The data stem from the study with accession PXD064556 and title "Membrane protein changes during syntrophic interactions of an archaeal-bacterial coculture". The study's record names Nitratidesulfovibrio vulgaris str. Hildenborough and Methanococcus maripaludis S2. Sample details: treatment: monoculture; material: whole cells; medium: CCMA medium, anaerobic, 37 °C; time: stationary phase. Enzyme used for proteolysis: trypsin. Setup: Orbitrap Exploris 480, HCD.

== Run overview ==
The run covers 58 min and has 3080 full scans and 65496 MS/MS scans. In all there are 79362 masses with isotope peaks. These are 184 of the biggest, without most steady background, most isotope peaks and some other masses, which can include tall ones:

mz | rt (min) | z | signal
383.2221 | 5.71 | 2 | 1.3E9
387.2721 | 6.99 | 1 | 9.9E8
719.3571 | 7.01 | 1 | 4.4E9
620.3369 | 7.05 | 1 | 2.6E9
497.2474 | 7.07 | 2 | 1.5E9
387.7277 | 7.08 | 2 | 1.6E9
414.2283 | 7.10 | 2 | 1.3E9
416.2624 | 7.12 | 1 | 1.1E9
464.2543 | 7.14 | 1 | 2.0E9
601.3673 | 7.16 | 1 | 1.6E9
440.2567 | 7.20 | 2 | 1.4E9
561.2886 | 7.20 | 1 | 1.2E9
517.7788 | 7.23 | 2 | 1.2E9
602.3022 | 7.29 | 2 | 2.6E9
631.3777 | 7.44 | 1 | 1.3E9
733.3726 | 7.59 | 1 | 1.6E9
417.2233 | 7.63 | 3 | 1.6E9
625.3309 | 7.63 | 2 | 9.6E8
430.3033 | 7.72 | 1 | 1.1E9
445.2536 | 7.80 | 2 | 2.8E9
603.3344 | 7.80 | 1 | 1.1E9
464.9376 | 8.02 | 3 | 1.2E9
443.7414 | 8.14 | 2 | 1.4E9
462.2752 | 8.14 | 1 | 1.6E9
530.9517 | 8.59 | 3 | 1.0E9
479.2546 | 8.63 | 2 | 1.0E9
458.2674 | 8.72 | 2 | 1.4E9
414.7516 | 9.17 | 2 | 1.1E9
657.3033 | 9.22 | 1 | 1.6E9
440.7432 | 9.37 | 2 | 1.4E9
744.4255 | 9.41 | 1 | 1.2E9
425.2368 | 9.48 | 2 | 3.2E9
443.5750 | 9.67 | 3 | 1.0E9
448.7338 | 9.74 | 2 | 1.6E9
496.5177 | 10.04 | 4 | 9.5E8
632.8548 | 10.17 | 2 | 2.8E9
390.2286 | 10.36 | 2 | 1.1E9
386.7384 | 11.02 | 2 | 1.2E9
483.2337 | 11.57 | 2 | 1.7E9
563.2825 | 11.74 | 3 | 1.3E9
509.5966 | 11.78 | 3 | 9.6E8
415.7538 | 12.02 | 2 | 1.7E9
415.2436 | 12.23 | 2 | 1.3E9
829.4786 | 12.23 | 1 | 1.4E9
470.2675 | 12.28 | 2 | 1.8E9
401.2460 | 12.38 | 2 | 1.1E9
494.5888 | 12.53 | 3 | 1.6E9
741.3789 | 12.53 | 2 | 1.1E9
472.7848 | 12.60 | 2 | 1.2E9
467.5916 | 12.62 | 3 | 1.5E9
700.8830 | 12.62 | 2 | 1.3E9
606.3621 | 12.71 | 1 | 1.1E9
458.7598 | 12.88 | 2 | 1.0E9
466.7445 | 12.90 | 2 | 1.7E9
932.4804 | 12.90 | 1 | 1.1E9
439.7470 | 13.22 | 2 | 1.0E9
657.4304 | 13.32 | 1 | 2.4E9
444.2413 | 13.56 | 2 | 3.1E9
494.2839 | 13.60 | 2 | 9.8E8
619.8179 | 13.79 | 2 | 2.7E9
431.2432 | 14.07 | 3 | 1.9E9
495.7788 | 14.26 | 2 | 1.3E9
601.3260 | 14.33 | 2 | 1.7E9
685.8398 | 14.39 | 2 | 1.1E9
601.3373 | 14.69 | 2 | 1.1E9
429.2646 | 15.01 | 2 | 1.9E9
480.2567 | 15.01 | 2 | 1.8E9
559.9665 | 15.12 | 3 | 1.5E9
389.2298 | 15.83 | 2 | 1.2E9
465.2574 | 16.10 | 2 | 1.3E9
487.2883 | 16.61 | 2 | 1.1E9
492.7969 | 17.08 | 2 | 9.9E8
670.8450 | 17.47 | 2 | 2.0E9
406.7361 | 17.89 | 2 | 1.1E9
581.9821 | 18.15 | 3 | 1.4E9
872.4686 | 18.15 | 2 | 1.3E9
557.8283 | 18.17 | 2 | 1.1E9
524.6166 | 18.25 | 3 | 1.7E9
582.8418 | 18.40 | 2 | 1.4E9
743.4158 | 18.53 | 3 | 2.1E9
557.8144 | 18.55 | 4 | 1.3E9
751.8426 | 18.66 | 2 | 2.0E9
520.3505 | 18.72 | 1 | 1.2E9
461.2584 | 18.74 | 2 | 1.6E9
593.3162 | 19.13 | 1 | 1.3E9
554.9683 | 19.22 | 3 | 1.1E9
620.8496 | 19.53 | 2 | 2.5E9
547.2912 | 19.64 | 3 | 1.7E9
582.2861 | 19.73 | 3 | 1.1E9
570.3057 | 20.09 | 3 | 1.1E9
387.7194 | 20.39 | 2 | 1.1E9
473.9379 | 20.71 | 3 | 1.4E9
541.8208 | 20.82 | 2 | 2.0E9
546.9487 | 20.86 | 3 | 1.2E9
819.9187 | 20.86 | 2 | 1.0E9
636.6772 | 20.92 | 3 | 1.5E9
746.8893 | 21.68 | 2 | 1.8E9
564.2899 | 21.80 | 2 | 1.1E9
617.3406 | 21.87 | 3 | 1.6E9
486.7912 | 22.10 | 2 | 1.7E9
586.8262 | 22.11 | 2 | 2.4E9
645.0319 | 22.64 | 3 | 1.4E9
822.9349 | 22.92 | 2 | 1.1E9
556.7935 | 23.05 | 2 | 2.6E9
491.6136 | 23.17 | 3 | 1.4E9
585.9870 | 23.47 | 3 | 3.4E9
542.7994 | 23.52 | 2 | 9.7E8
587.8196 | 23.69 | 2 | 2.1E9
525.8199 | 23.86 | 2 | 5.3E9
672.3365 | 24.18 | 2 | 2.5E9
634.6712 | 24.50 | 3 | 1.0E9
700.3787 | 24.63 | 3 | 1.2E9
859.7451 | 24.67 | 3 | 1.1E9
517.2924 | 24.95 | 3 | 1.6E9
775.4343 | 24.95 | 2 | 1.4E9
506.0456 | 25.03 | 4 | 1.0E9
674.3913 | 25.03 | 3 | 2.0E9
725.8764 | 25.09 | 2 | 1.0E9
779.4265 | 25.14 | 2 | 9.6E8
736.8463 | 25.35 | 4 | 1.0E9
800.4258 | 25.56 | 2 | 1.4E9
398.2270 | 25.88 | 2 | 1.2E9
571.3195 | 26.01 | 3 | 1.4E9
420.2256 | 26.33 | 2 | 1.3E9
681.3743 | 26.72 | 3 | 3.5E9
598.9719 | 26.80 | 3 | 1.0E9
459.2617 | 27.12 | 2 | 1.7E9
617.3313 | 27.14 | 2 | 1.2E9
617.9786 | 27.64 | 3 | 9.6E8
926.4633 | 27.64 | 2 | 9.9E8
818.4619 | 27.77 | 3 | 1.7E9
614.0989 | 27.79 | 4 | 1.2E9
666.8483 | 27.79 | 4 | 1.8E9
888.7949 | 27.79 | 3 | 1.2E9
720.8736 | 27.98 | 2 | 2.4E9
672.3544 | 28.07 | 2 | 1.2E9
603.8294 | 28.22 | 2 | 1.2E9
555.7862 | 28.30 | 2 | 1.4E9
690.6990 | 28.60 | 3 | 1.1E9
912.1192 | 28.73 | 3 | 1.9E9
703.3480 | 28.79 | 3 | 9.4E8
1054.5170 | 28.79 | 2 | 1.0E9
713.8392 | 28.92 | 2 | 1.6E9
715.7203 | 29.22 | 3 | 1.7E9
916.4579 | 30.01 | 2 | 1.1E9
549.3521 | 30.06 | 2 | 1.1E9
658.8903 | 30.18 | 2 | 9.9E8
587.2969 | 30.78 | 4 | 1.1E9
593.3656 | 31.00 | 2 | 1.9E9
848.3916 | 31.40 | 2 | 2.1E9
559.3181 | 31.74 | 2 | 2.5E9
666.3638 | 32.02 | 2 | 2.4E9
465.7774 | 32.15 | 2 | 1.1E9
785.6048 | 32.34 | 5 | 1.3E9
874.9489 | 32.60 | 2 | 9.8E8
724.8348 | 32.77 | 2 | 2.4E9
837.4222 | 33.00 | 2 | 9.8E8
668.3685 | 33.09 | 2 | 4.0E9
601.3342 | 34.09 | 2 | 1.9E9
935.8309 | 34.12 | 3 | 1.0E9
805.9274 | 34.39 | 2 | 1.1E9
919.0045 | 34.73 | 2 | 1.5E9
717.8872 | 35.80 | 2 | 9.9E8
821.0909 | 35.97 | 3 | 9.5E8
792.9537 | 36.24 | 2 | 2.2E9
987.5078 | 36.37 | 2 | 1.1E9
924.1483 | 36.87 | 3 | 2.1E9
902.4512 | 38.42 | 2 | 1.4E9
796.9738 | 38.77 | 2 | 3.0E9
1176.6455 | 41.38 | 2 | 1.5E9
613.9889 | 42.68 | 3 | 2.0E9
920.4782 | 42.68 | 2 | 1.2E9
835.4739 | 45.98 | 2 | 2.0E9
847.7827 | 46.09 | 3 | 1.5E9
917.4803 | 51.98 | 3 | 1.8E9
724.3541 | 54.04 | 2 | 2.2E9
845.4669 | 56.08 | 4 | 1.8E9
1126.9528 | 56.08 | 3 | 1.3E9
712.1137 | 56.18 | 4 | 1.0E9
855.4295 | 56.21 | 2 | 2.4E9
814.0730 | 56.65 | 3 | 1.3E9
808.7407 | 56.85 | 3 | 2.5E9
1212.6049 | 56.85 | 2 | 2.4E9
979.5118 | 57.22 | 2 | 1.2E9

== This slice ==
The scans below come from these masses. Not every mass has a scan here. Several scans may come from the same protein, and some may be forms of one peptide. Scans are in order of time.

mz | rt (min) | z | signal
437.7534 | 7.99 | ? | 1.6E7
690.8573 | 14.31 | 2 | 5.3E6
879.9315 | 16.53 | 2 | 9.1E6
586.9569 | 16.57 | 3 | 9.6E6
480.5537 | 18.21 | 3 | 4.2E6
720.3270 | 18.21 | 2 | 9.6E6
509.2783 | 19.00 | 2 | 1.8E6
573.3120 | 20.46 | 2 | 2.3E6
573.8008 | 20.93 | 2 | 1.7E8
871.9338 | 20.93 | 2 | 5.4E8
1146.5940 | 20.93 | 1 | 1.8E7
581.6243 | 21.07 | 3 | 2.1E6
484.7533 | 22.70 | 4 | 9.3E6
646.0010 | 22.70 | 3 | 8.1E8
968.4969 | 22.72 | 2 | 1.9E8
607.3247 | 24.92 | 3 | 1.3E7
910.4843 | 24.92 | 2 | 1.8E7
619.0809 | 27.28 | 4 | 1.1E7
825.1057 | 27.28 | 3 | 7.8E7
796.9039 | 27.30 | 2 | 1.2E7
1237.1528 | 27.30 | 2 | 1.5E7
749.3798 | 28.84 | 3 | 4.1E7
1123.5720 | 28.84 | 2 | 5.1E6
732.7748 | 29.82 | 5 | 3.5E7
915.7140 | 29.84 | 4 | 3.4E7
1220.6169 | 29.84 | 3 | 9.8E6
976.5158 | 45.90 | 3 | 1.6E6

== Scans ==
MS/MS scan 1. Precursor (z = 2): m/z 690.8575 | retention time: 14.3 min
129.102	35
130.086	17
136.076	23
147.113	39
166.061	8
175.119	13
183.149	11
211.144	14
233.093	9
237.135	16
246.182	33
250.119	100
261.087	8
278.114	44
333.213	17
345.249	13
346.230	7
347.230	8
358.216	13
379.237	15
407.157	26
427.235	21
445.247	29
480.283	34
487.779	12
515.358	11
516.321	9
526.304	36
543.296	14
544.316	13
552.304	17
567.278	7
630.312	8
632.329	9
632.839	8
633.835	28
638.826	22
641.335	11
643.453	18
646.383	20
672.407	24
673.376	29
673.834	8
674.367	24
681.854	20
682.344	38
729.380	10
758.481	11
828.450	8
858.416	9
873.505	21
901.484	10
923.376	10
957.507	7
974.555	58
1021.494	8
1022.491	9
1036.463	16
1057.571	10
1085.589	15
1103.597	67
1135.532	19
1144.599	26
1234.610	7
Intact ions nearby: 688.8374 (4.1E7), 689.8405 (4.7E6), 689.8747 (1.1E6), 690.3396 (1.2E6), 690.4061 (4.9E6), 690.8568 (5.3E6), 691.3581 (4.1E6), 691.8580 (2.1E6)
Sequence: NYETDDKGIVVK
Assignment confidence: 99%
Ions assigned: {"y1": 147.113, "y2": 246.182, "y3": 345.249, "y5": 515.358, "y6": 643.453, "y7": 758.481, "y8": 873.505, "y9": 974.555, "y9++": 487.779, "y10": 1103.597, "y10++": 552.304, "y11++": 633.835, "b2": 278.114, "b3": 407.157, "b8": 923.376, "b9": 1036.463, "b10": 1135.532, "b11": 1234.610, "y1-H2O": 129.102, "y1-NH3": 130.086, "y10-H2O": 1085.589, "y10-H2O++": 543.296, "b2-NH3": 261.087, "a2": 250.119, "parent-H2O++": 681.854, "parent-NH3++": 682.344, "immonium Y": 136.076}

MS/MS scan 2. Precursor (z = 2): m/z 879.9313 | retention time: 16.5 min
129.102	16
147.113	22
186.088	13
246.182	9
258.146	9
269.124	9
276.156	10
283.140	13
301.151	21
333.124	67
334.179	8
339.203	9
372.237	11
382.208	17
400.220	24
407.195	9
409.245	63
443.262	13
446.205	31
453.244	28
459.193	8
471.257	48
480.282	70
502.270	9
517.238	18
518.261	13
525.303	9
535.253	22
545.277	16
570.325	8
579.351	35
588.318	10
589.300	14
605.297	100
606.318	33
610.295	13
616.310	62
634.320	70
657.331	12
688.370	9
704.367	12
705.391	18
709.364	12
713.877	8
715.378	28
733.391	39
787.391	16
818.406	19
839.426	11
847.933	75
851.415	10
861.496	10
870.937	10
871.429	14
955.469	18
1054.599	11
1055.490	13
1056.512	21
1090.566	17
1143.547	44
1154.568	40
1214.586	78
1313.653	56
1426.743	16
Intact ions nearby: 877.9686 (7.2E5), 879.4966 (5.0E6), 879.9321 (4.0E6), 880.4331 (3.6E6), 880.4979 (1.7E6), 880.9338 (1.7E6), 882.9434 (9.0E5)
Sequence: ANM(ox)IVASTHNVPTMEK
Assignment confidence: 99%
Ions assigned: {"y1": 147.113, "y2": 276.156, "y3": 407.195, "y5": 605.297, "y6": 704.367, "y7": 818.406, "y8": 955.469, "y9": 1056.512, "y10": 1143.547, "y11": 1214.586, "y12": 1313.653, "y12++": 657.331, "y13": 1426.743, "y13++": 713.877, "y14++": 787.391, "b2": 186.088, "b3": 333.124, "b4": 446.205, "b5": 545.277, "b6": 616.310, "b10": 1055.490, "b11": 1154.568, "y1-H2O": 129.102, "y2-H2O": 258.146, "b3-CH4SO": 269.124, "b4-CH4SO": 382.208, "b11-CH4SO": 1090.566, "a6": 588.318, "parent-CH4SO++": 847.933, "int(PTME)": 459.193}

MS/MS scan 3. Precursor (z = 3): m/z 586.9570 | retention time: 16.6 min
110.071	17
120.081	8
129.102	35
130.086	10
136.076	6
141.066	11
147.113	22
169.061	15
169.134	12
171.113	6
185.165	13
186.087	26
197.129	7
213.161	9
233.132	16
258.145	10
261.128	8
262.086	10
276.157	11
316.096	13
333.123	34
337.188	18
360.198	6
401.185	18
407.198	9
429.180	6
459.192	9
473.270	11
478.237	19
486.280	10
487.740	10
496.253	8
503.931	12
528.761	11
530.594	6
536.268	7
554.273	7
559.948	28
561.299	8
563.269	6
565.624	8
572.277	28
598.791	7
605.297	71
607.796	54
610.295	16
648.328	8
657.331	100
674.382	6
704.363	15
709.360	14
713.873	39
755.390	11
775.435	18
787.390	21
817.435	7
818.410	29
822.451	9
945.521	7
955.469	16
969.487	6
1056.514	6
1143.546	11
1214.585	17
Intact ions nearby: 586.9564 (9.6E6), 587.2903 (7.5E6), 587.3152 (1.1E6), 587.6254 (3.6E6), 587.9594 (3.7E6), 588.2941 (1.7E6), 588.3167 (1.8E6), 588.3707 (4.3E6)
Same neutral mass as scan 2, in a different charge state and at about the same time. The peaks in common include that scan's y7, y8, y9, y10, y11, y12++, y13++ and y14++.
Sequence: ANM(ox)IVASTHNVPTMEK
Assignment confidence: 99%
Ions assigned: {"y1": 147.113, "y2": 276.157, "y3": 407.198, "y5": 605.297, "y6": 704.363, "y7": 818.410, "y8": 955.469, "y8++": 478.237, "y9": 1056.514, "y9++": 528.761, "y10": 1143.546, "y10++": 572.277, "y11": 1214.585, "y11++": 607.796, "y12++": 657.331, "y13++": 713.873, "y14++": 787.390, "b2": 186.087, "b3": 333.123, "y1-H2O": 129.102, "y1-NH3": 130.086, "y2-H2O": 258.145, "y10-H2O++": 563.269, "y11-H2O++": 598.791, "y12-H2O++": 648.328, "y14-CH4SO++": 755.390, "b2-NH3": 169.061, "b3-NH3": 316.096, "b4-NH3": 429.180, "parent-CH4SO+++": 565.624, "int(VP-CO)": 169.134, "int(VA)": 171.113, "int(IV-CO)": 185.165, "int(VP)": 197.129, "int(IV)": 213.161, "int(M(ox)I-CO)": 233.132, "int(M(ox)I)": 261.128, "int(NM(ox))": 262.086, "int(M(ox)IV)": 360.198, "int(PTME)": 459.192, "immonium H": 110.071}

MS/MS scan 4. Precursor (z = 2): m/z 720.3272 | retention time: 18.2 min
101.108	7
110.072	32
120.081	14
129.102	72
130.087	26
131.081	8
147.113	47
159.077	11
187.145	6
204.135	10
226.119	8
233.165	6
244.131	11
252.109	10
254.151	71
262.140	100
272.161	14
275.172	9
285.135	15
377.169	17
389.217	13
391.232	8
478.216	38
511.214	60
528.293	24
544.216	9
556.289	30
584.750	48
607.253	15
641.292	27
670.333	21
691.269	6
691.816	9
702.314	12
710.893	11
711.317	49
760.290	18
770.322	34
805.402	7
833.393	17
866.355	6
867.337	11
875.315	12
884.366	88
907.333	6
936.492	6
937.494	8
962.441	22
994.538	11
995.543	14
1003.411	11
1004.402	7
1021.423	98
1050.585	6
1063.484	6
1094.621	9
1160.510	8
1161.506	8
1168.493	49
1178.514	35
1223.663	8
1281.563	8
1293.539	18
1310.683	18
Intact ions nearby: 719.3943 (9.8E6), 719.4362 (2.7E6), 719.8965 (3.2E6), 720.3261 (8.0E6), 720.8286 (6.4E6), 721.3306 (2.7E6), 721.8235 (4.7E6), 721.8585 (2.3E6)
Sequence: GTLFHNYETDDK
Assignment confidence: 99%
Ions assigned: {"y1": 147.113, "y2": 262.140, "y3": 377.169, "y4": 478.216, "y5": 607.253, "y6": 770.322, "y7": 884.366, "y8": 1021.423, "y8++": 511.214, "y9": 1168.493, "y9++": 584.750, "y10++": 641.292, "y11++": 691.816, "b2": 159.077, "b3": 272.161, "b5": 556.289, "b6": 670.333, "b7": 833.393, "b8": 962.441, "b9": 1063.484, "b10": 1178.514, "b11": 1293.539, "y1-H2O": 129.102, "y1-NH3": 130.087, "y2-H2O": 244.131, "y7-H2O": 866.355, "y7-NH3": 867.337, "y8-H2O": 1003.411, "y8-NH3": 1004.402, "b3-H2O": 254.151, "b10-H2O": 1160.510, "a2": 131.081, "a5": 528.293, "a7": 805.402, "parent-H2O++": 711.317, "int(HN)": 252.109, "int(FH)": 285.135, "int(HNYE)": 544.216, "immonium K": 101.108, "immonium H": 110.072, "immonium F": 120.081, "b10-H2O iso1": 1161.506}

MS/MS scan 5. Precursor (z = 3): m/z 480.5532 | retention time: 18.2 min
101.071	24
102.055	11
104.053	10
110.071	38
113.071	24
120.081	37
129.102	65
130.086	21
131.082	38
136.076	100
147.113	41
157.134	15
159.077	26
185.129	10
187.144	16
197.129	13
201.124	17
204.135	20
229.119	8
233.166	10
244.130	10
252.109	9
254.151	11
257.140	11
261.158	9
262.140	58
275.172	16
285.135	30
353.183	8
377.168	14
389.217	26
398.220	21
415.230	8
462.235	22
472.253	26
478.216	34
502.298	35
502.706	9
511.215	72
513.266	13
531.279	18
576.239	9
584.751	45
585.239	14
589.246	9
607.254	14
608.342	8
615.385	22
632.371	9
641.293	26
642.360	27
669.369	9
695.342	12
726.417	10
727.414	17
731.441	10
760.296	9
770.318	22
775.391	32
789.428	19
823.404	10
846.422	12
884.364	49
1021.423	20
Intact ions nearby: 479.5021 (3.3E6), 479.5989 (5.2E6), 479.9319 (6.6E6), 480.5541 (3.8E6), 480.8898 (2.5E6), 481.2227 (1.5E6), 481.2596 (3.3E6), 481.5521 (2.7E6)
The same neutral mass as scan 4, in a different charge state and at about the same time. The peaks in common include scan 4's y4, y5, y6, y7, y8, y8++, y9++ and y10++.
Sequence: GTLFHNYETDDK
Assignment confidence: 99%
Ions assigned: {"y1": 147.113, "y2": 262.140, "y3": 377.168, "y4": 478.216, "y5": 607.254, "y6": 770.318, "y7": 884.364, "y8": 1021.423, "y8++": 511.215, "y9++": 584.751, "y10++": 641.293, "b2": 159.077, "y1-H2O": 129.102, "y1-NH3": 130.086, "y2-H2O": 244.130, "y5-H2O": 589.246, "y8-NH3++": 502.706, "y9-NH3++": 576.239, "b3-H2O": 254.151, "a2": 131.082, "int(LF-CO)": 233.166, "int(HN)": 252.109, "int(FH-CO)": 257.140, "int(LF)": 261.158, "int(FH)": 285.135, "int(LFH)": 398.220, "immonium E": 102.055, "immonium H": 110.071, "immonium F": 120.081, "immonium Y": 136.076}

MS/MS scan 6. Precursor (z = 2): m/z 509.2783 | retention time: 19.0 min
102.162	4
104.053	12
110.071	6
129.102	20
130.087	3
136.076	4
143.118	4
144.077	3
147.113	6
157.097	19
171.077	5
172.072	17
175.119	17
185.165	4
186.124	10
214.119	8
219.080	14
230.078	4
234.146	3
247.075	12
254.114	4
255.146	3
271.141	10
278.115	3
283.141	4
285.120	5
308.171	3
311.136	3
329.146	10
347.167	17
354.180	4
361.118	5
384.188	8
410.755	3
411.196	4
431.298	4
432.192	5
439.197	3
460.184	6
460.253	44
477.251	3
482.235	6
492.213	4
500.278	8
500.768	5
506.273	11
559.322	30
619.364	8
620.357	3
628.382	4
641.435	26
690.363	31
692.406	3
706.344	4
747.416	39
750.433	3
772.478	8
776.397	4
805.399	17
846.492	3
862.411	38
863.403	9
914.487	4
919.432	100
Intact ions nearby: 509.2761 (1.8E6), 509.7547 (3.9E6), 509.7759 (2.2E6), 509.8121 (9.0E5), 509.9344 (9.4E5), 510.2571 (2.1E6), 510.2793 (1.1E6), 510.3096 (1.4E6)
Sequence: NGVGAIYAPR
Assignment confidence: 99%
Ions assigned: {"y1": 175.119, "y4": 506.273, "y7": 747.416, "y8": 846.492, "b2": 172.072, "b3": 271.141, "y2-NH3": 255.146, "b3-NH3": 254.114, "b4-NH3": 311.136, "a2": 144.077, "parent-H2O++": 500.278, "parent-NH3++": 500.768, "immonium Y": 136.076}

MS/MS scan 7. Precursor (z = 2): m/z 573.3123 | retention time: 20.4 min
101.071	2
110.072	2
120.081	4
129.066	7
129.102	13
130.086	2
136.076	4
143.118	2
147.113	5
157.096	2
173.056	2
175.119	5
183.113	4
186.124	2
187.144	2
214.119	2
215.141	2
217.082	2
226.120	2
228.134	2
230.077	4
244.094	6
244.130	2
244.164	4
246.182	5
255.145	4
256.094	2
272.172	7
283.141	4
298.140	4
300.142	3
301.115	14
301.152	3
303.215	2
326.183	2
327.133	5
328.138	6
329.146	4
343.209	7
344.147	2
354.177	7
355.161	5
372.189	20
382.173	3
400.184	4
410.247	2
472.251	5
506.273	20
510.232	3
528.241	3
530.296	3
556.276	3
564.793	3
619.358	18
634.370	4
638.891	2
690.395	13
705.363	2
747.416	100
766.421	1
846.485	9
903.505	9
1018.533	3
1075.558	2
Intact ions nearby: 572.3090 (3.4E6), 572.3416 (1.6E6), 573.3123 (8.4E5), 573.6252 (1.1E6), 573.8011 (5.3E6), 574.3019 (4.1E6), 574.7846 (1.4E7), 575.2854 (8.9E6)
Compared with scan 6, this peptide measures about 128.07 Da heavier. Recurring here: that scan's y1, y4, y7 and y8.
Sequence: AGNGVGAIYAPR
Assignment confidence: 99%
Ions assigned: {"y1": 175.119, "y2": 272.172, "y3": 343.209, "y4": 506.273, "y5": 619.358, "y6": 690.395, "y7": 747.416, "y8": 846.485, "y9": 903.505, "b2": 129.066, "y2-NH3": 255.145, "y3-NH3": 326.183, "b5-NH3": 382.173, "b7-NH3": 510.232, "a2": 101.071, "parent-NH3++": 564.793, "int(GV-CO)": 129.102, "int(GV)": 157.096, "int(GVG)": 214.119, "int(VGA)": 228.134, "immonium Y": 136.076}

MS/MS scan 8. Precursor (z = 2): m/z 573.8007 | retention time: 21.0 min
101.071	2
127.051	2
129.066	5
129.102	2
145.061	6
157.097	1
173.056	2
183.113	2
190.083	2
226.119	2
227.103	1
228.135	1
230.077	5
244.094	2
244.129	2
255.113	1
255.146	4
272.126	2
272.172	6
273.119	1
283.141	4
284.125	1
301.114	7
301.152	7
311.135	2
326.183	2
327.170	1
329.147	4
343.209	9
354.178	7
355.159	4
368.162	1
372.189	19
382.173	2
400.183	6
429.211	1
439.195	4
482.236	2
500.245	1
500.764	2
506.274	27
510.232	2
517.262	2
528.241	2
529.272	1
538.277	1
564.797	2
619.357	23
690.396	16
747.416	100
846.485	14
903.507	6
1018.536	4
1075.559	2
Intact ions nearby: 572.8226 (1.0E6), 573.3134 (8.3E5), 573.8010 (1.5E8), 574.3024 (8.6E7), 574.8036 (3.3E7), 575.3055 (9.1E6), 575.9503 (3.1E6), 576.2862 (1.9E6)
Relative to scan 7, this peptide measures about 0.98 Da heavier. The peaks in common include scan 7's y2, y3, y4, y5, y6, y7, y8 and y9.
Sequence: AGN(deam)GVGAIYAPR
Assignment confidence: 99%
Ions assigned: {"y2": 272.172, "y3": 343.209, "y4": 506.274, "y5": 619.357, "y6": 690.396, "y7": 747.416, "y8": 846.485, "y9": 903.507, "y10": 1018.536, "y11": 1075.559, "y11++": 538.277, "b2": 129.066, "b3": 244.094, "b4": 301.114, "b5": 400.183, "b7": 528.241, "y2-NH3": 255.146, "y3-NH3": 326.183, "b5-H2O": 382.173, "b6-H2O": 439.195, "b7-H2O": 510.232, "a2": 101.071, "a4": 273.119, "a5": 372.189, "a7": 500.245, "parent-H2O++": 564.797, "int(GV-CO)": 129.102, "int(GN(deam)-CO)": 145.061, "int(GV)": 157.097, "int(GN(deam))": 173.056, "int(VGA)": 228.135, "int(GN(deam)G)": 230.077, "int(N(deam)GV)": 272.126, "int(GN(deam)GV)": 329.147}

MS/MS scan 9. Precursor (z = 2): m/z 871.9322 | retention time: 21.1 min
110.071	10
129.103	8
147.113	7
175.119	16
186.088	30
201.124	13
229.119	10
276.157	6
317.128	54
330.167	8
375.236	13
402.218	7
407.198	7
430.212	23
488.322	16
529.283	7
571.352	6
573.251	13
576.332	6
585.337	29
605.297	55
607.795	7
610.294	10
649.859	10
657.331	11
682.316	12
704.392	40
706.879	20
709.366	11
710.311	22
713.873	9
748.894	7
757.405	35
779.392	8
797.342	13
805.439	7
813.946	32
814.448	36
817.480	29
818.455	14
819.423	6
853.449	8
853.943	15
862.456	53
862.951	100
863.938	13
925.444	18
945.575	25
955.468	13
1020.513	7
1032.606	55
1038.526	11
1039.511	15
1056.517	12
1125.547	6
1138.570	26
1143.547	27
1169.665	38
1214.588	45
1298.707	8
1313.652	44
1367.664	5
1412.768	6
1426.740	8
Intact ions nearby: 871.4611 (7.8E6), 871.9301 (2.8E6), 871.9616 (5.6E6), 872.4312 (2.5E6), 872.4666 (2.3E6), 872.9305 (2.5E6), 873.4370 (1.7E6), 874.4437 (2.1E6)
Relative to scan 2, this peptide measures about 16.00 Da lighter. Shared peaks include that scan's y8, y9, y10, y11, y12, y12++, y13 and y13++. Moved by the same mass, divided by the ion's charge: that scan's b3 to 317.128, b4 to 430.212, b5 to 529.283, b11 to 1138.570, y14++ to 779.392.
Sequence: ANMIVASTHNVPTMEK
Assignment confidence: 99%
Ions assigned: {"y1": 147.113, "y2": 276.157, "y3": 407.198, "y5": 605.297, "y8": 955.468, "y9": 1056.517, "y10": 1143.547, "y11": 1214.588, "y11++": 607.795, "y12": 1313.652, "y12++": 657.331, "y13": 1426.740, "y13++": 713.873, "y14++": 779.392, "b2": 186.088, "b3": 317.128, "b4": 430.212, "b5": 529.283, "b11": 1138.570, "y1-H2O": 129.103, "y10-H2O": 1125.547, "a4": 402.218, "immonium H": 110.071}

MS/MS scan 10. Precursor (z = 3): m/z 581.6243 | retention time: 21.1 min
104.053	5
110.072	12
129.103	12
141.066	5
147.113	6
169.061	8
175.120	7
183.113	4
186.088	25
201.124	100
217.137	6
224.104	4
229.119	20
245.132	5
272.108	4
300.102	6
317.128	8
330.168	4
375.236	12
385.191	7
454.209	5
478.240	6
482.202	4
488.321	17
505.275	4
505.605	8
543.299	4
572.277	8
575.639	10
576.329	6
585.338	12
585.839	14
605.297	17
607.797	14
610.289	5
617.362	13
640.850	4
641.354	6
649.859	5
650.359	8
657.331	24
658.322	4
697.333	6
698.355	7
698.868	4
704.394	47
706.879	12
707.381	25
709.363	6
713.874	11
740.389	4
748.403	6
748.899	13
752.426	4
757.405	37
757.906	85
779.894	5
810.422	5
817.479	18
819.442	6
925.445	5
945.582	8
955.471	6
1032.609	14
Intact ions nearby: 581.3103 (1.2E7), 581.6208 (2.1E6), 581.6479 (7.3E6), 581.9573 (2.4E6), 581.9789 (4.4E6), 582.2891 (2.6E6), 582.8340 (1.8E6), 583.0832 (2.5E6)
The same neutral mass as scan 9, in a different charge state and at about the same time. Recurring here: scan 9's b2, b3, y1, y5, y8, y11++, y12++ and y13++.
Sequence: ANMIVASTHNVPTMEK
Assignment confidence: 99%
Ions assigned: {"y1": 147.113, "y5": 605.297, "y8": 955.471, "y8++": 478.240, "y10++": 572.277, "y11++": 607.797, "y12++": 657.331, "y13++": 713.874, "b2": 186.088, "b3": 317.128, "y1-H2O": 129.103, "b2-NH3": 169.061, "b3-NH3": 300.102, "immonium M": 104.053, "immonium H": 110.072}

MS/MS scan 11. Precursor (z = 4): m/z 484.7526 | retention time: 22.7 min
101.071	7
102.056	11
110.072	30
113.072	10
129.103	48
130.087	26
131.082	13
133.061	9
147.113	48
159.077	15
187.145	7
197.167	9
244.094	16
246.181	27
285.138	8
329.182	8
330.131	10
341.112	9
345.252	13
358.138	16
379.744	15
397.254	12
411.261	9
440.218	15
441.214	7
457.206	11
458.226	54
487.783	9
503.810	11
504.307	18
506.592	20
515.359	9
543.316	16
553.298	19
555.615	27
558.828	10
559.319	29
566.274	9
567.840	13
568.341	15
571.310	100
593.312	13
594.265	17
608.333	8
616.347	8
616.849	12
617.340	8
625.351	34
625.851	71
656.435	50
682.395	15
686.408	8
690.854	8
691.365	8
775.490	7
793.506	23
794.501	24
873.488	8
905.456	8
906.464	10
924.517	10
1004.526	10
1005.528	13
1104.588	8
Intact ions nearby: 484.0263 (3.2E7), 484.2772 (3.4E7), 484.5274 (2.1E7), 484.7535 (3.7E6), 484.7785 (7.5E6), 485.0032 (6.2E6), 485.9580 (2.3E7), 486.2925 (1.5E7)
Relative to scan 1, the neutral mass is about 555.28 Da heavier. The peaks in common include scan 1's y1, y2, y3, y5 and y9++.
Sequence: GTLFHNYETDDKGIVVK
Assignment confidence: 99%
Ions assigned: {"y1": 147.113, "y2": 246.181, "y3": 345.252, "y5": 515.359, "y7++": 379.744, "y9++": 487.783, "y12++": 690.854, "y13+++": 506.592, "y14+++": 555.615, "y15+++": 593.312, "b2": 159.077, "y1-H2O": 129.103, "y1-NH3": 130.087, "a2": 131.082, "immonium E": 102.056, "immonium H": 110.072}

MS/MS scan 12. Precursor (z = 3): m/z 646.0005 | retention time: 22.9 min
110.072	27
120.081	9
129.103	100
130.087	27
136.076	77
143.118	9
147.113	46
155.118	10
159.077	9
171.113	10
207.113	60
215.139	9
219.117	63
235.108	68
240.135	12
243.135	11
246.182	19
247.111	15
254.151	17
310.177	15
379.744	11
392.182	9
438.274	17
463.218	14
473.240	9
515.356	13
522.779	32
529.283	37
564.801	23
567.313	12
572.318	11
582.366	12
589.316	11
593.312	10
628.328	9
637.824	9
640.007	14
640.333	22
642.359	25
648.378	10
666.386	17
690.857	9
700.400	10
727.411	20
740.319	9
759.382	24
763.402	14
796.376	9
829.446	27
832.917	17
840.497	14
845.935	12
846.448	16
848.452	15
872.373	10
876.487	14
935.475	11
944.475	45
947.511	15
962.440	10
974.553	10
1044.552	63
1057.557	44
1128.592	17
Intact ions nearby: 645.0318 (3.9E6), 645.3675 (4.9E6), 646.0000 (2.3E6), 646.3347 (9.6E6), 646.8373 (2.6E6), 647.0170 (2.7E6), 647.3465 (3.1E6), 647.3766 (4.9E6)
The same neutral mass as scan 11, in a different charge state and at about the same time. Shared peaks include that scan's b2, y1, y2, y5, y7++, y12++ and y15+++.
Sequence: GTLFHNYETDDKGIVVK
Assignment confidence: 99%
Ions assigned: {"y1": 147.113, "y2": 246.182, "y5": 515.356, "y7++": 379.744, "y9": 974.553, "y12++": 690.857, "y13++": 759.382, "y14++": 832.917, "y15+++": 593.312, "b2": 159.077, "b8": 962.440, "b14++": 796.376, "y1-H2O": 129.103, "y1-NH3": 130.087, "b3-H2O": 254.151, "immonium H": 110.072, "immonium F": 120.081, "immonium Y": 136.076}

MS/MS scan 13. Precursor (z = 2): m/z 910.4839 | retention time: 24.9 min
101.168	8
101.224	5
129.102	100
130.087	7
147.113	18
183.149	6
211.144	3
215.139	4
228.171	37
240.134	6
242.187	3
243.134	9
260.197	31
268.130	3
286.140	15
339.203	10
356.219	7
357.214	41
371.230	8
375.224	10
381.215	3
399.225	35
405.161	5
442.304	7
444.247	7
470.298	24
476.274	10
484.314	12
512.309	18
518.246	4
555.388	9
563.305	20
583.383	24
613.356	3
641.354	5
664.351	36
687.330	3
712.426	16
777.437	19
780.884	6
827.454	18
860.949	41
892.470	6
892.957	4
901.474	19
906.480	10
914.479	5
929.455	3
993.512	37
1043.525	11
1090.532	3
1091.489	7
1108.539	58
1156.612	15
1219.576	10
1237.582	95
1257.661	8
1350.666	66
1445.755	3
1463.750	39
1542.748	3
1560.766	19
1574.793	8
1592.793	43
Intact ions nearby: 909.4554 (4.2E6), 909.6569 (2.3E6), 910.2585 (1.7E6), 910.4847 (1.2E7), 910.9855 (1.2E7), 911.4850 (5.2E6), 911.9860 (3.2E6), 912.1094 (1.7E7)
Sequence: VKELLEDSEITSTDIK
Assignment confidence: 99%
Ions assigned: {"y1": 147.113, "y2": 260.197, "y3": 375.224, "y4": 476.274, "y5": 563.305, "y6": 664.351, "y7": 777.437, "y8": 906.480, "y9": 993.512, "y10": 1108.539, "y11": 1237.582, "y12": 1350.666, "y13": 1463.750, "y14": 1592.793, "y15++": 860.949, "b2": 228.171, "b3": 357.214, "b4": 470.298, "b5": 583.383, "b6": 712.426, "b7": 827.454, "b8": 914.479, "b9": 1043.525, "b10": 1156.612, "b11": 1257.661, "b14": 1560.766, "b14++": 780.884, "y1-H2O": 129.102, "y1-NH3": 130.087, "y2-H2O": 242.187, "y10-H2O": 1090.532, "y11-H2O": 1219.576, "y14-H2O": 1574.793, "b2-NH3": 211.144, "b3-H2O": 339.203, "b14-H2O": 1542.748, "a4": 442.304, "a5": 555.388, "parent-H2O++": 901.474, "int(IT)": 215.139, "int(EL)": 243.134, "int(ELL)": 356.219, "int(KEL)": 371.230, "int(TSTD)": 405.161, "int(KELL)": 484.314}

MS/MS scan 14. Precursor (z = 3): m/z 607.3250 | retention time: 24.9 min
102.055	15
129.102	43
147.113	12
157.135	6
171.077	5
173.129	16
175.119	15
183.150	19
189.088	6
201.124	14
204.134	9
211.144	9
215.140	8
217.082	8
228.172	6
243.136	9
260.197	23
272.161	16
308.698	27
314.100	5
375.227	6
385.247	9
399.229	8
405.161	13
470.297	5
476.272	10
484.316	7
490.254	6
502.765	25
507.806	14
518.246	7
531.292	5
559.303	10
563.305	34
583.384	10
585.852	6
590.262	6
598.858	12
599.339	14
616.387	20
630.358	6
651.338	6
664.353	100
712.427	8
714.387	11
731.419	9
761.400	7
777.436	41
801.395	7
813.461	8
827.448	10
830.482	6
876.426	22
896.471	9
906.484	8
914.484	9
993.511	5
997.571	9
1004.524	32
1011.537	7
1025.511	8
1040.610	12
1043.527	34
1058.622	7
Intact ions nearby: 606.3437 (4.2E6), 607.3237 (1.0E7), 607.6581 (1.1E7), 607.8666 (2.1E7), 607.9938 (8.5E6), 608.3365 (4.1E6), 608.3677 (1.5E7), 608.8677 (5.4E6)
The same neutral mass as scan 13, in a different charge state and at about the same time. Recurring here: scan 13's y2, y3, y4, y5, y6, y7, y8 and y9.
Sequence: VKELLEDSEITSTDIK
Assignment confidence: 99%
Ions assigned: {"y1": 147.113, "y2": 260.197, "y3": 375.227, "y4": 476.272, "y5": 563.305, "y6": 664.353, "y7": 777.436, "y8": 906.484, "y9": 993.511, "b2": 228.172, "b4": 470.297, "b5": 583.384, "b6": 712.427, "b7": 827.448, "b8": 914.484, "b9": 1043.527, "y1-H2O": 129.102, "b2-NH3": 211.144, "b8-H2O": 896.471, "b9-H2O": 1025.511, "int(TSTD)": 405.161, "immonium E": 102.055}
Probably co-isolated: SIALVDTALRR/2 at m/z 607.87, with y1 175.119, b2 201.124, b3 272.161, b4 385.247, b5 484.316, b6 599.339, y5 616.387, y6 731.419, y7 830.482, b10 1040.610

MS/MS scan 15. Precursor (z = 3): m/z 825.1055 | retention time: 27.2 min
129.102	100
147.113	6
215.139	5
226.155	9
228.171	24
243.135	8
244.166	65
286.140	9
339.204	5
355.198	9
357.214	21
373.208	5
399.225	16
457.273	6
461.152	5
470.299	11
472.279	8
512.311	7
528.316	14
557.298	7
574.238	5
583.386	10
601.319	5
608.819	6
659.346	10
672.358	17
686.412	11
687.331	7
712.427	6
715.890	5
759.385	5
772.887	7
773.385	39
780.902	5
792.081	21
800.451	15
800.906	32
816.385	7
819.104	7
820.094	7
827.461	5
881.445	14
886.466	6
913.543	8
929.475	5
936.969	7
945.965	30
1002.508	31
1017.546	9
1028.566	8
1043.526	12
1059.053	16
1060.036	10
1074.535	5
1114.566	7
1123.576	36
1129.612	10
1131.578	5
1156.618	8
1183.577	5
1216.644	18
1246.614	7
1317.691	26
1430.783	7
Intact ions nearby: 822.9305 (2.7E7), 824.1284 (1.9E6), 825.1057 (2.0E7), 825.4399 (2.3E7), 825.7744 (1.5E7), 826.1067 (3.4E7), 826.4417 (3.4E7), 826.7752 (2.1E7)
Relative to scan 13, this peptide measures about 653.34 Da heavier. Recurring here: that scan's b3, b4, b5, b6, b7, b9, b10 and y1. Moved by the same mass: that scan's y2 to 913.543 (y8 here), y3 to 1028.566 (y9 here), y4 to 1129.612 (y10 here), y5 to 1216.644 (y11 here), y6 to 1317.691 (y12 here).
Sequence: VKELLEDSEITSTDIKAEVEPK
Assignment confidence: 99%
Ions assigned: {"y1": 147.113, "y2": 244.166, "y3": 373.208, "y4": 472.279, "y5": 601.319, "y6": 672.358, "y7": 800.451, "y8": 913.543, "y8++": 457.273, "y9": 1028.566, "y10": 1129.612, "y11": 1216.644, "y11++": 608.819, "y12": 1317.691, "y12++": 659.346, "y13": 1430.783, "y13++": 715.890, "y16++": 881.445, "y17++": 945.965, "y18++": 1002.508, "y19++": 1059.053, "y20++": 1123.576, "y21+++": 792.081, "b2": 228.171, "b3": 357.214, "b4": 470.299, "b5": 583.386, "b6": 712.427, "b7": 827.461, "b9": 1043.526, "b10": 1156.618, "y1-H2O": 129.102, "y2-H2O": 226.155, "y3-H2O": 355.198, "y17-H2O++": 936.969, "y20-H2O++": 1114.566, "b3-H2O": 339.204, "parent-H2O+++": 819.104, "int(IT)": 215.139, "int(EL)": 243.135, "int(EDSE)": 461.152}

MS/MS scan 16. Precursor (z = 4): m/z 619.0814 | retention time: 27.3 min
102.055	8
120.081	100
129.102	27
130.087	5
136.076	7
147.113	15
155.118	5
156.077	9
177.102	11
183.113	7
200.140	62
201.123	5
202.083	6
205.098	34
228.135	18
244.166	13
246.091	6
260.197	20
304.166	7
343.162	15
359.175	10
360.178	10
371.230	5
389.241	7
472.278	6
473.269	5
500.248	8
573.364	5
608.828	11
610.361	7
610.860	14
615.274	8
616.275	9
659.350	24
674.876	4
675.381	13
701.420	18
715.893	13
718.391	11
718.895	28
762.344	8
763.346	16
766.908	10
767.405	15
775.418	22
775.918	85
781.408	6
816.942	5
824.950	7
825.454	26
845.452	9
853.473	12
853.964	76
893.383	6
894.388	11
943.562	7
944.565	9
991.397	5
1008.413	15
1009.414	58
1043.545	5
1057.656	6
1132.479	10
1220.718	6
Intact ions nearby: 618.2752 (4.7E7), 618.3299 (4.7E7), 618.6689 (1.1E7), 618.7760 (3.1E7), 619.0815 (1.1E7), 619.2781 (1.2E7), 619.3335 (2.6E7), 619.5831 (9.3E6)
The same neutral mass as scan 15, at another charge and at about the same time. Recurring here: that scan's y1, y2, y4, y11++, y12++ and y13++.
Sequence: VKELLEDSEITSTDIKAEVEPK
Assignment confidence: 90%
Ions assigned: {"y1": 147.113, "y2": 244.166, "y4": 472.278, "y11++": 608.828, "y12++": 659.350, "y13++": 715.893, "y1-H2O": 129.102, "y1-NH3": 130.087, "immonium E": 102.055}
Probably co-isolated: FGVNSEYLNKGAAIEIK/3 at m/z 618.33, with b2 205.098, y2 260.197, b3 304.166, y3 389.241, y5 573.364, y7 701.420, y9 943.562

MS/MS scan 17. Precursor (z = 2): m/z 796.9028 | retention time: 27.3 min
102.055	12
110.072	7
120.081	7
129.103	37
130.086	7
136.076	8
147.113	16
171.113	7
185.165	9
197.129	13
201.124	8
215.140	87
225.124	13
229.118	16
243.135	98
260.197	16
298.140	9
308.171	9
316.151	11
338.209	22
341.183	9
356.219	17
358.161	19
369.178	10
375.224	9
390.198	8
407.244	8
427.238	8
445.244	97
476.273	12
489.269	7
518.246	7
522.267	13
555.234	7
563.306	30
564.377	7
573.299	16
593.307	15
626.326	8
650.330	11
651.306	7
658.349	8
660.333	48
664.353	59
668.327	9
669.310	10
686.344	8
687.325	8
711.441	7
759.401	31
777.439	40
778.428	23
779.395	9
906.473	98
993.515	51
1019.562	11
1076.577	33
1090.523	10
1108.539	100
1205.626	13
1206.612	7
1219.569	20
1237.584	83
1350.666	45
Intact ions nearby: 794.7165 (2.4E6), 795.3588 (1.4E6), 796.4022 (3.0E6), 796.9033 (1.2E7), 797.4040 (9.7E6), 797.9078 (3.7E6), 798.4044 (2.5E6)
Against scan 14, this peptide measures about 227.16 Da lighter. The peaks in common include scan 14's y2, y3, y4, y5, y6, y7, y8 and y9. Shifted by that mass: that scan's b4 to 243.135 (b2 here), b5 to 356.219 (b3 here), b8 to 687.325 (b6 here).
Sequence: ELLEDSEITSTDIK
Assignment confidence: 99%
Ions assigned: {"y1": 147.113, "y2": 260.197, "y3": 375.224, "y4": 476.273, "y5": 563.306, "y6": 664.353, "y7": 777.439, "y8": 906.473, "y9": 993.515, "y10": 1108.539, "y11": 1237.584, "y12": 1350.666, "b2": 243.135, "b3": 356.219, "b6": 687.325, "y1-H2O": 129.103, "y1-NH3": 130.086, "y10-H2O": 1090.523, "y11-H2O": 1219.569, "b2-H2O": 225.124, "b3-H2O": 338.209, "b6-H2O": 669.310, "a1": 102.055, "a2": 215.140, "int(LED)": 358.161}
Probably co-isolated: LDSAEGIFVSGAPGSGK/2 at m/z 796.41, with b2 229.118, b3 316.151, y5 445.244, y7 573.299, y8 660.333, y9 759.401, y12 1076.577, y13 1205.626

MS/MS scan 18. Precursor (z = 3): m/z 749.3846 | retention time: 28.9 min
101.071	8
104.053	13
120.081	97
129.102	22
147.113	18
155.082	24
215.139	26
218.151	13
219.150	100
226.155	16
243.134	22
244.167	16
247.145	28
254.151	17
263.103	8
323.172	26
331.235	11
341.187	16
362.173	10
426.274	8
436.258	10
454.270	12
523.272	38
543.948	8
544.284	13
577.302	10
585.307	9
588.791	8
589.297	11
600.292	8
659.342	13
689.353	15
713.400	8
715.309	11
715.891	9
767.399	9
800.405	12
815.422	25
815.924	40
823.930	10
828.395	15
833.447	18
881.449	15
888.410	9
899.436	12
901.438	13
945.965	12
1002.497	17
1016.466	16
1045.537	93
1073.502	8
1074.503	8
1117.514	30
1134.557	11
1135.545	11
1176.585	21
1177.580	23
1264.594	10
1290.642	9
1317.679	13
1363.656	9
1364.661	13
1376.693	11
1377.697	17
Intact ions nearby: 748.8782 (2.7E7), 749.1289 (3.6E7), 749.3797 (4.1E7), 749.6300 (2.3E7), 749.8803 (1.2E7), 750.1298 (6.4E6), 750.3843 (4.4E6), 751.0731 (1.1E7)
Against scan 15, the neutral mass is about 227.16 Da lighter. Shared peaks include that scan's y1, y2, y12, y12++, y13++, y16++, y17++ and y18++. Moved by the same mass: that scan's b4 to 243.134 (b2 here), b7 to 600.292 (b5 here).
Sequence: ELLEDSEITSTDIKAEVEPK
Assignment confidence: 90%
Ions assigned: {"y1": 147.113, "y2": 244.167, "y12": 1317.679, "y12++": 659.342, "y13++": 715.891, "y15++": 823.930, "y16++": 881.449, "y17++": 945.965, "y18++": 1002.497, "b2": 243.134, "b5": 600.292, "b10": 1117.514, "y1-H2O": 129.102, "y2-H2O": 226.155, "y4-H2O": 454.270, "y15-NH3++": 815.422, "a2": 215.139, "y15-NH3++ iso1": 815.924}
Probably co-isolated: VFDTTLRDGEQTPGVSLMPDQKMDIAK/4 at m/z 748.88, with y2 218.151, b2 247.145, y3 331.235, b3 362.173, y5 577.302, y9 1045.537, y10 1176.585, b12 1363.656, y12 1376.693

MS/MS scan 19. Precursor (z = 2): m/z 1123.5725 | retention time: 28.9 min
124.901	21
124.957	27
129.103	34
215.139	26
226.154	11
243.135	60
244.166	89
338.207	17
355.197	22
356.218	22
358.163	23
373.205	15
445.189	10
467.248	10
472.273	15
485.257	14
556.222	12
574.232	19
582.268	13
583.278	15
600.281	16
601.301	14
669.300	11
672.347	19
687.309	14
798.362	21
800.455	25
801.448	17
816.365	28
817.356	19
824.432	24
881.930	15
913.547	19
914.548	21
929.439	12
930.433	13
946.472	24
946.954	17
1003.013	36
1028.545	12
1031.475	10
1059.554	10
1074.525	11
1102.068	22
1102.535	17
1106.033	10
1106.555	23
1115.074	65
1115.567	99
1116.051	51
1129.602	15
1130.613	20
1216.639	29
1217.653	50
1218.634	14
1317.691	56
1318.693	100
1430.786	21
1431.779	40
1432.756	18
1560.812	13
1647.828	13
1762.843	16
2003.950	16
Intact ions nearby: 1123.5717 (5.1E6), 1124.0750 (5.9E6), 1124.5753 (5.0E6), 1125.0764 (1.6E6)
Same neutral mass as scan 18, at another charge and at about the same time. Shared peaks include that scan's b2, b5, y2 and y12.
Sequence: ELLEDSEITSTDIKAEVEPK
Assignment confidence: 99%
Ions assigned: {"y2": 244.166, "y3": 373.205, "y4": 472.273, "y6": 672.347, "y7": 800.455, "y8": 913.547, "y9": 1028.545, "y10": 1129.602, "y11": 1216.639, "y12": 1317.691, "y13": 1430.786, "b2": 243.135, "b3": 356.218, "b4": 485.257, "b5": 600.281, "b6": 687.309, "b7": 816.365, "b8": 929.439, "y1-H2O": 129.103, "y2-H2O": 226.154, "y3-H2O": 355.197, "b3-H2O": 338.207, "b4-H2O": 467.248, "b5-H2O": 582.268, "b6-H2O": 669.300, "b7-H2O": 798.362, "a2": 215.139, "parent-NH3++": 1115.074, "int(LEDS)": 445.189, "y8 iso1": 914.548, "parent-NH3++ iso1": 1115.567, "y10 iso1": 1130.613}

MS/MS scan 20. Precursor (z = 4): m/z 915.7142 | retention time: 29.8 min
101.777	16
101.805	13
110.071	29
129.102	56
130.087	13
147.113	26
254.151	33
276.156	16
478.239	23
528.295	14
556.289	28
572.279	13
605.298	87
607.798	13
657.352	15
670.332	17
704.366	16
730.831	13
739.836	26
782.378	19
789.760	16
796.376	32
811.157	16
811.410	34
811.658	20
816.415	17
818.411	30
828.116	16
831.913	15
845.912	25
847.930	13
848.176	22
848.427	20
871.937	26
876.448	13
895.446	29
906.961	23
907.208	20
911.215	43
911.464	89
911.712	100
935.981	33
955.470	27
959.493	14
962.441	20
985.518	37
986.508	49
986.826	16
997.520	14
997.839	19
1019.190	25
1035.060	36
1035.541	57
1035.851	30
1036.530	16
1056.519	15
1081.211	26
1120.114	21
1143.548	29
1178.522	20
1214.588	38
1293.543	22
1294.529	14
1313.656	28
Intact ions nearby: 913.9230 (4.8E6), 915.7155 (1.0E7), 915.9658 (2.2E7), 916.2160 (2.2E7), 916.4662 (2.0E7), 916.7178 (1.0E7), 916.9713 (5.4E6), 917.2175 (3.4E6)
Relative to scan 12, this peptide measures about 1723.85 Da heavier. Recurring here: scan 12's b8, b14++ and y1.
Sequence: GTLFHNYETDDKGIVVKANMIVASTHNVPTMEK
Assignment confidence: 99%
Ions assigned: {"y1": 147.113, "y2": 276.156, "y5": 605.298, "y6": 704.366, "y7": 818.411, "y8": 955.470, "y8++": 478.239, "y9": 1056.519, "y10": 1143.548, "y10++": 572.279, "y11": 1214.588, "y11++": 607.798, "y12": 1313.656, "y16++": 871.937, "y17++": 935.981, "y18++": 985.518, "y18+++": 657.352, "y19++": 1035.060, "y21++": 1120.114, "y23+++": 828.116, "y29+++": 1081.211, "y30++++": 847.930, "b5": 556.289, "b6": 670.332, "b8": 962.441, "b10": 1178.522, "b11": 1293.543, "b13++": 739.836, "b14++": 796.376, "b15++": 845.912, "b16++": 895.446, "b17++": 959.493, "b28+++": 1019.190, "y1-H2O": 129.102, "y1-NH3": 130.087, "b3-H2O": 254.151, "b13-H2O++": 730.831, "b18-NH3++": 986.508, "a5": 528.295, "parent-H2O++++": 911.215, "parent-NH3++++": 911.464, "immonium H": 110.071, "y30++++ iso1": 848.176, "y30++++ iso2": 848.427, "parent-NH3++++ iso1": 911.712}

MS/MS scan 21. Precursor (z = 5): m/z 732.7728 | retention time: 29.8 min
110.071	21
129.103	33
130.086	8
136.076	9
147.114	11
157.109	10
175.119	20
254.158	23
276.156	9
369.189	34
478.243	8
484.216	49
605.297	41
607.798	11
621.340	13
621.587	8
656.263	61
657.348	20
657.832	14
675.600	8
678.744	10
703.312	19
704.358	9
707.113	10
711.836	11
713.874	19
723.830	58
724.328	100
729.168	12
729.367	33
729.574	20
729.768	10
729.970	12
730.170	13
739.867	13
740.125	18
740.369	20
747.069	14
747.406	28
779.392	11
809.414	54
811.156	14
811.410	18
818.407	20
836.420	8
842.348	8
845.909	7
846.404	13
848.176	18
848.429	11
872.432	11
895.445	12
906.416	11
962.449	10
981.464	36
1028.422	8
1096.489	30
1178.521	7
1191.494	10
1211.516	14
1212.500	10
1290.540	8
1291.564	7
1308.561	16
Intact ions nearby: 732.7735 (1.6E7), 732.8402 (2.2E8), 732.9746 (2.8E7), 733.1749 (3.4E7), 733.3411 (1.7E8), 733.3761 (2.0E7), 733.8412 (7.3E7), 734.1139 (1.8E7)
Same neutral mass as scan 20, at another charge and at about the same time. The peaks in common include that scan's y1, y2, y5, y6, y7, y8++, y11++ and y18+++.
Sequence: GTLFHNYETDDKGIVVKANMIVASTHNVPTMEK
Assignment confidence: 90%
Ions assigned: {"y1": 147.114, "y2": 276.156, "y5": 605.297, "y6": 704.358, "y7": 818.407, "y8++": 478.243, "y11++": 607.798, "y13++": 713.874, "y14++": 779.392, "y15++": 836.420, "y18+++": 657.348, "y21+++": 747.069, "b8": 962.449, "b10": 1178.521, "b15++": 845.909, "b16++": 895.445, "y1-H2O": 129.103, "y1-NH3": 130.086, "parent-H2O^5": 729.168, "parent-NH3^5": 729.367, "immonium H": 110.071, "immonium Y": 136.076, "parent-NH3^5 iso1": 729.574, "y21+++ iso1": 747.406, "b15++ iso1": 846.404}
Probably co-isolated: RPDDGDWWYVR/2 at m/z 732.84, with y1 175.119, b3 369.189, b4 484.216, b6 656.263, y5 809.414, b7 842.348, y7 981.464, b8 1028.422, y8 1096.489, b9 1191.494, y9 1211.516, y10 1308.561

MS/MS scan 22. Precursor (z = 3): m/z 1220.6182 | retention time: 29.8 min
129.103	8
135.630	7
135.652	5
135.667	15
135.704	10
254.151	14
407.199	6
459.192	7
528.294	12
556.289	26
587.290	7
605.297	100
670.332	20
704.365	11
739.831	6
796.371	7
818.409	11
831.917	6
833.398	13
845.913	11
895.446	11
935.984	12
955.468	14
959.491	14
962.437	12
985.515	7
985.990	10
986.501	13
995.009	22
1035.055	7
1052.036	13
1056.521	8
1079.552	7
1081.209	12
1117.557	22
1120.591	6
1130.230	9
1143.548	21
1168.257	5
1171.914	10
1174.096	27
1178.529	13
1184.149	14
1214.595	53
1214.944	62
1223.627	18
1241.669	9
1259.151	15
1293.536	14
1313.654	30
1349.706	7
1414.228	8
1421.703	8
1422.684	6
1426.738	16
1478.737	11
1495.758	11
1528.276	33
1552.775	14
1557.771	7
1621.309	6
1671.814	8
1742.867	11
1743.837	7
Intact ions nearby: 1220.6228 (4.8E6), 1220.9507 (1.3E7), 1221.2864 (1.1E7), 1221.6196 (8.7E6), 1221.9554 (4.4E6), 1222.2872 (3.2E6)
The same neutral mass as scan 20, at another charge and at about the same time. Recurring here: scan 20's y8, y9, y10, y11, y12, y17++, y18++ and y19++.
Sequence: GTLFHNYETDDKGIVVKANMIVASTHNVPTMEK
Assignment confidence: 99%
Ions assigned: {"y3": 407.199, "y5": 605.297, "y6": 704.365, "y7": 818.409, "y8": 955.468, "y9": 1056.521, "y10": 1143.548, "y11": 1214.595, "y12": 1313.654, "y13": 1426.738, "y14": 1557.771, "y15": 1671.814, "y16": 1742.867, "y17++": 935.984, "y18++": 985.515, "y19++": 1035.055, "y22++": 1184.149, "y23++": 1241.669, "y25++": 1349.706, "y26++": 1414.228, "y27++": 1495.758, "y28++": 1552.775, "y29++": 1621.309, "y30+++": 1130.230, "b5": 556.289, "b6": 670.332, "b7": 833.398, "b8": 962.437, "b10": 1178.529, "b11": 1293.536, "b13++": 739.831, "b14++": 796.371, "b15++": 845.913, "b16++": 895.446, "b17++": 959.491, "b18++": 995.009, "b19++": 1052.036, "b20++": 1117.557, "b21++": 1174.096, "b22++": 1223.627, "b23++": 1259.151, "b26++": 1421.703, "b27++": 1478.737, "b28++": 1528.276, "y1-H2O": 129.103, "y5-H2O": 587.290, "b3-H2O": 254.151, "b18-H2O++": 985.990, "b18-NH3++": 986.501, "a5": 528.294, "parent-NH3+++": 1214.944, "int(PTME)": 459.192}

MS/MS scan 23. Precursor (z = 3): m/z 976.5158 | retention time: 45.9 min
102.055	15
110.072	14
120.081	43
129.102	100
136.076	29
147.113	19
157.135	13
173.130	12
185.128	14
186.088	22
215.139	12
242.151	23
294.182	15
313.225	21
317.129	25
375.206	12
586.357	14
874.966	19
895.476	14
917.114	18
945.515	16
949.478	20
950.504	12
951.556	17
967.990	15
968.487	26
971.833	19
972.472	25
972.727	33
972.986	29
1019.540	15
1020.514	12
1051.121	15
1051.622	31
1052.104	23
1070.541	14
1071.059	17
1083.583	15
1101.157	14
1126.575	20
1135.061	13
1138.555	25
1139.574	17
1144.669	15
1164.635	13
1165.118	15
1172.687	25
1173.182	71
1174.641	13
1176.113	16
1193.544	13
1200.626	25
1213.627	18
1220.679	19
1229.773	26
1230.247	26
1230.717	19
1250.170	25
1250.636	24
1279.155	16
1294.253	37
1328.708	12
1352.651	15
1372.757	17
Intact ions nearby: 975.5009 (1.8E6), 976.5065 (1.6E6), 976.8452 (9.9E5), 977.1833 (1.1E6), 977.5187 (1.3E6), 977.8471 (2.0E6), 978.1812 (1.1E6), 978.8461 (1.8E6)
Compared with scan 10, the neutral mass is about 1184.67 Da heavier. The peaks in common include that scan's b2, b3 and y1.
Sequence: ANMIVASTHNVPTMEKAIQQAAEVVFK
Assignment confidence: 60%
Ions assigned: {"y1": 147.113, "y2": 294.182, "y16++": 895.476, "b2": 186.088, "b3": 317.129, "y1-H2O": 129.102, "immonium E": 102.055, "immonium H": 110.072, "immonium F": 120.081}

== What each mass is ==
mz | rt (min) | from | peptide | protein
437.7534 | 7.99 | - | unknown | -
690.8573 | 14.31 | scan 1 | NYETDDKGIVVK | vhuA
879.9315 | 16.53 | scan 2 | ANM(ox)IVASTHNVPTMEK | vhuA
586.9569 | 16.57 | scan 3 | ANM(ox)IVASTHNVPTMEK | vhuA
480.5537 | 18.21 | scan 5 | GTLFHNYETDDK | vhuA
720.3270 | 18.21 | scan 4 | GTLFHNYETDDK | vhuA
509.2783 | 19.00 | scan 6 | NGVGAIYAPR | vhuA
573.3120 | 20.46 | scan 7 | AGNGVGAIYAPR | vhuA
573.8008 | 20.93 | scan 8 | AGN(deam)GVGAIYAPR | vhuA
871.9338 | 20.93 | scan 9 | ANMIVASTHNVPTMEK | vhuA
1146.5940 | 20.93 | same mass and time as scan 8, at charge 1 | AGN(deam)GVGAIYAPR | vhuA
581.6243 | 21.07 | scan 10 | ANMIVASTHNVPTMEK | vhuA
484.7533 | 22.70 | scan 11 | GTLFHNYETDDKGIVVK | vhuA
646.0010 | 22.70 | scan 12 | GTLFHNYETDDKGIVVK | vhuA
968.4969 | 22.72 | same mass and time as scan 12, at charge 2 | GTLFHNYETDDKGIVVK | vhuA
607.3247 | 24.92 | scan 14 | VKELLEDSEITSTDIK | vhuA
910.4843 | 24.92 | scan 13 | VKELLEDSEITSTDIK | vhuA
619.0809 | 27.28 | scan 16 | VKELLEDSEITSTDIKAEVEPK | vhuA
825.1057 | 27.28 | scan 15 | VKELLEDSEITSTDIKAEVEPK | vhuA
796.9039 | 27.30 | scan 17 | ELLEDSEITSTDIK | vhuA
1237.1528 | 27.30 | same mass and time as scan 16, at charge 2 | VKELLEDSEITSTDIKAEVEPK | vhuA
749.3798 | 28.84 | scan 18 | ELLEDSEITSTDIKAEVEPK | vhuA
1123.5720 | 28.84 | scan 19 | ELLEDSEITSTDIKAEVEPK | vhuA
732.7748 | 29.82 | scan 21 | GTLFHNYETDDKGIVVKANMIVASTHNVPTMEK | vhuA
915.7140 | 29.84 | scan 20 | GTLFHNYETDDKGIVVKANMIVASTHNVPTMEK | vhuA
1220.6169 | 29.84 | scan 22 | GTLFHNYETDDKGIVVKANMIVASTHNVPTMEK | vhuA
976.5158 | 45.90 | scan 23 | ANMIVASTHNVPTMEKAIQQAAEVVFK (uncertain) | vhuA, if the peptide is right

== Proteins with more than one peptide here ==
- Scans 1, 2, 3, 4, 5, 6, 7, 8, 9, 10, 11, 12, 13, 14, 15, 16, 17, 18, 19, 20, 21 and 22: 11 peptides of F420-non-reducing hydrogenase subunit alpha (vhuA, Q6LWL5). These scans cover residues 341-407 of its 418 residues. Scan 23 may belong here too.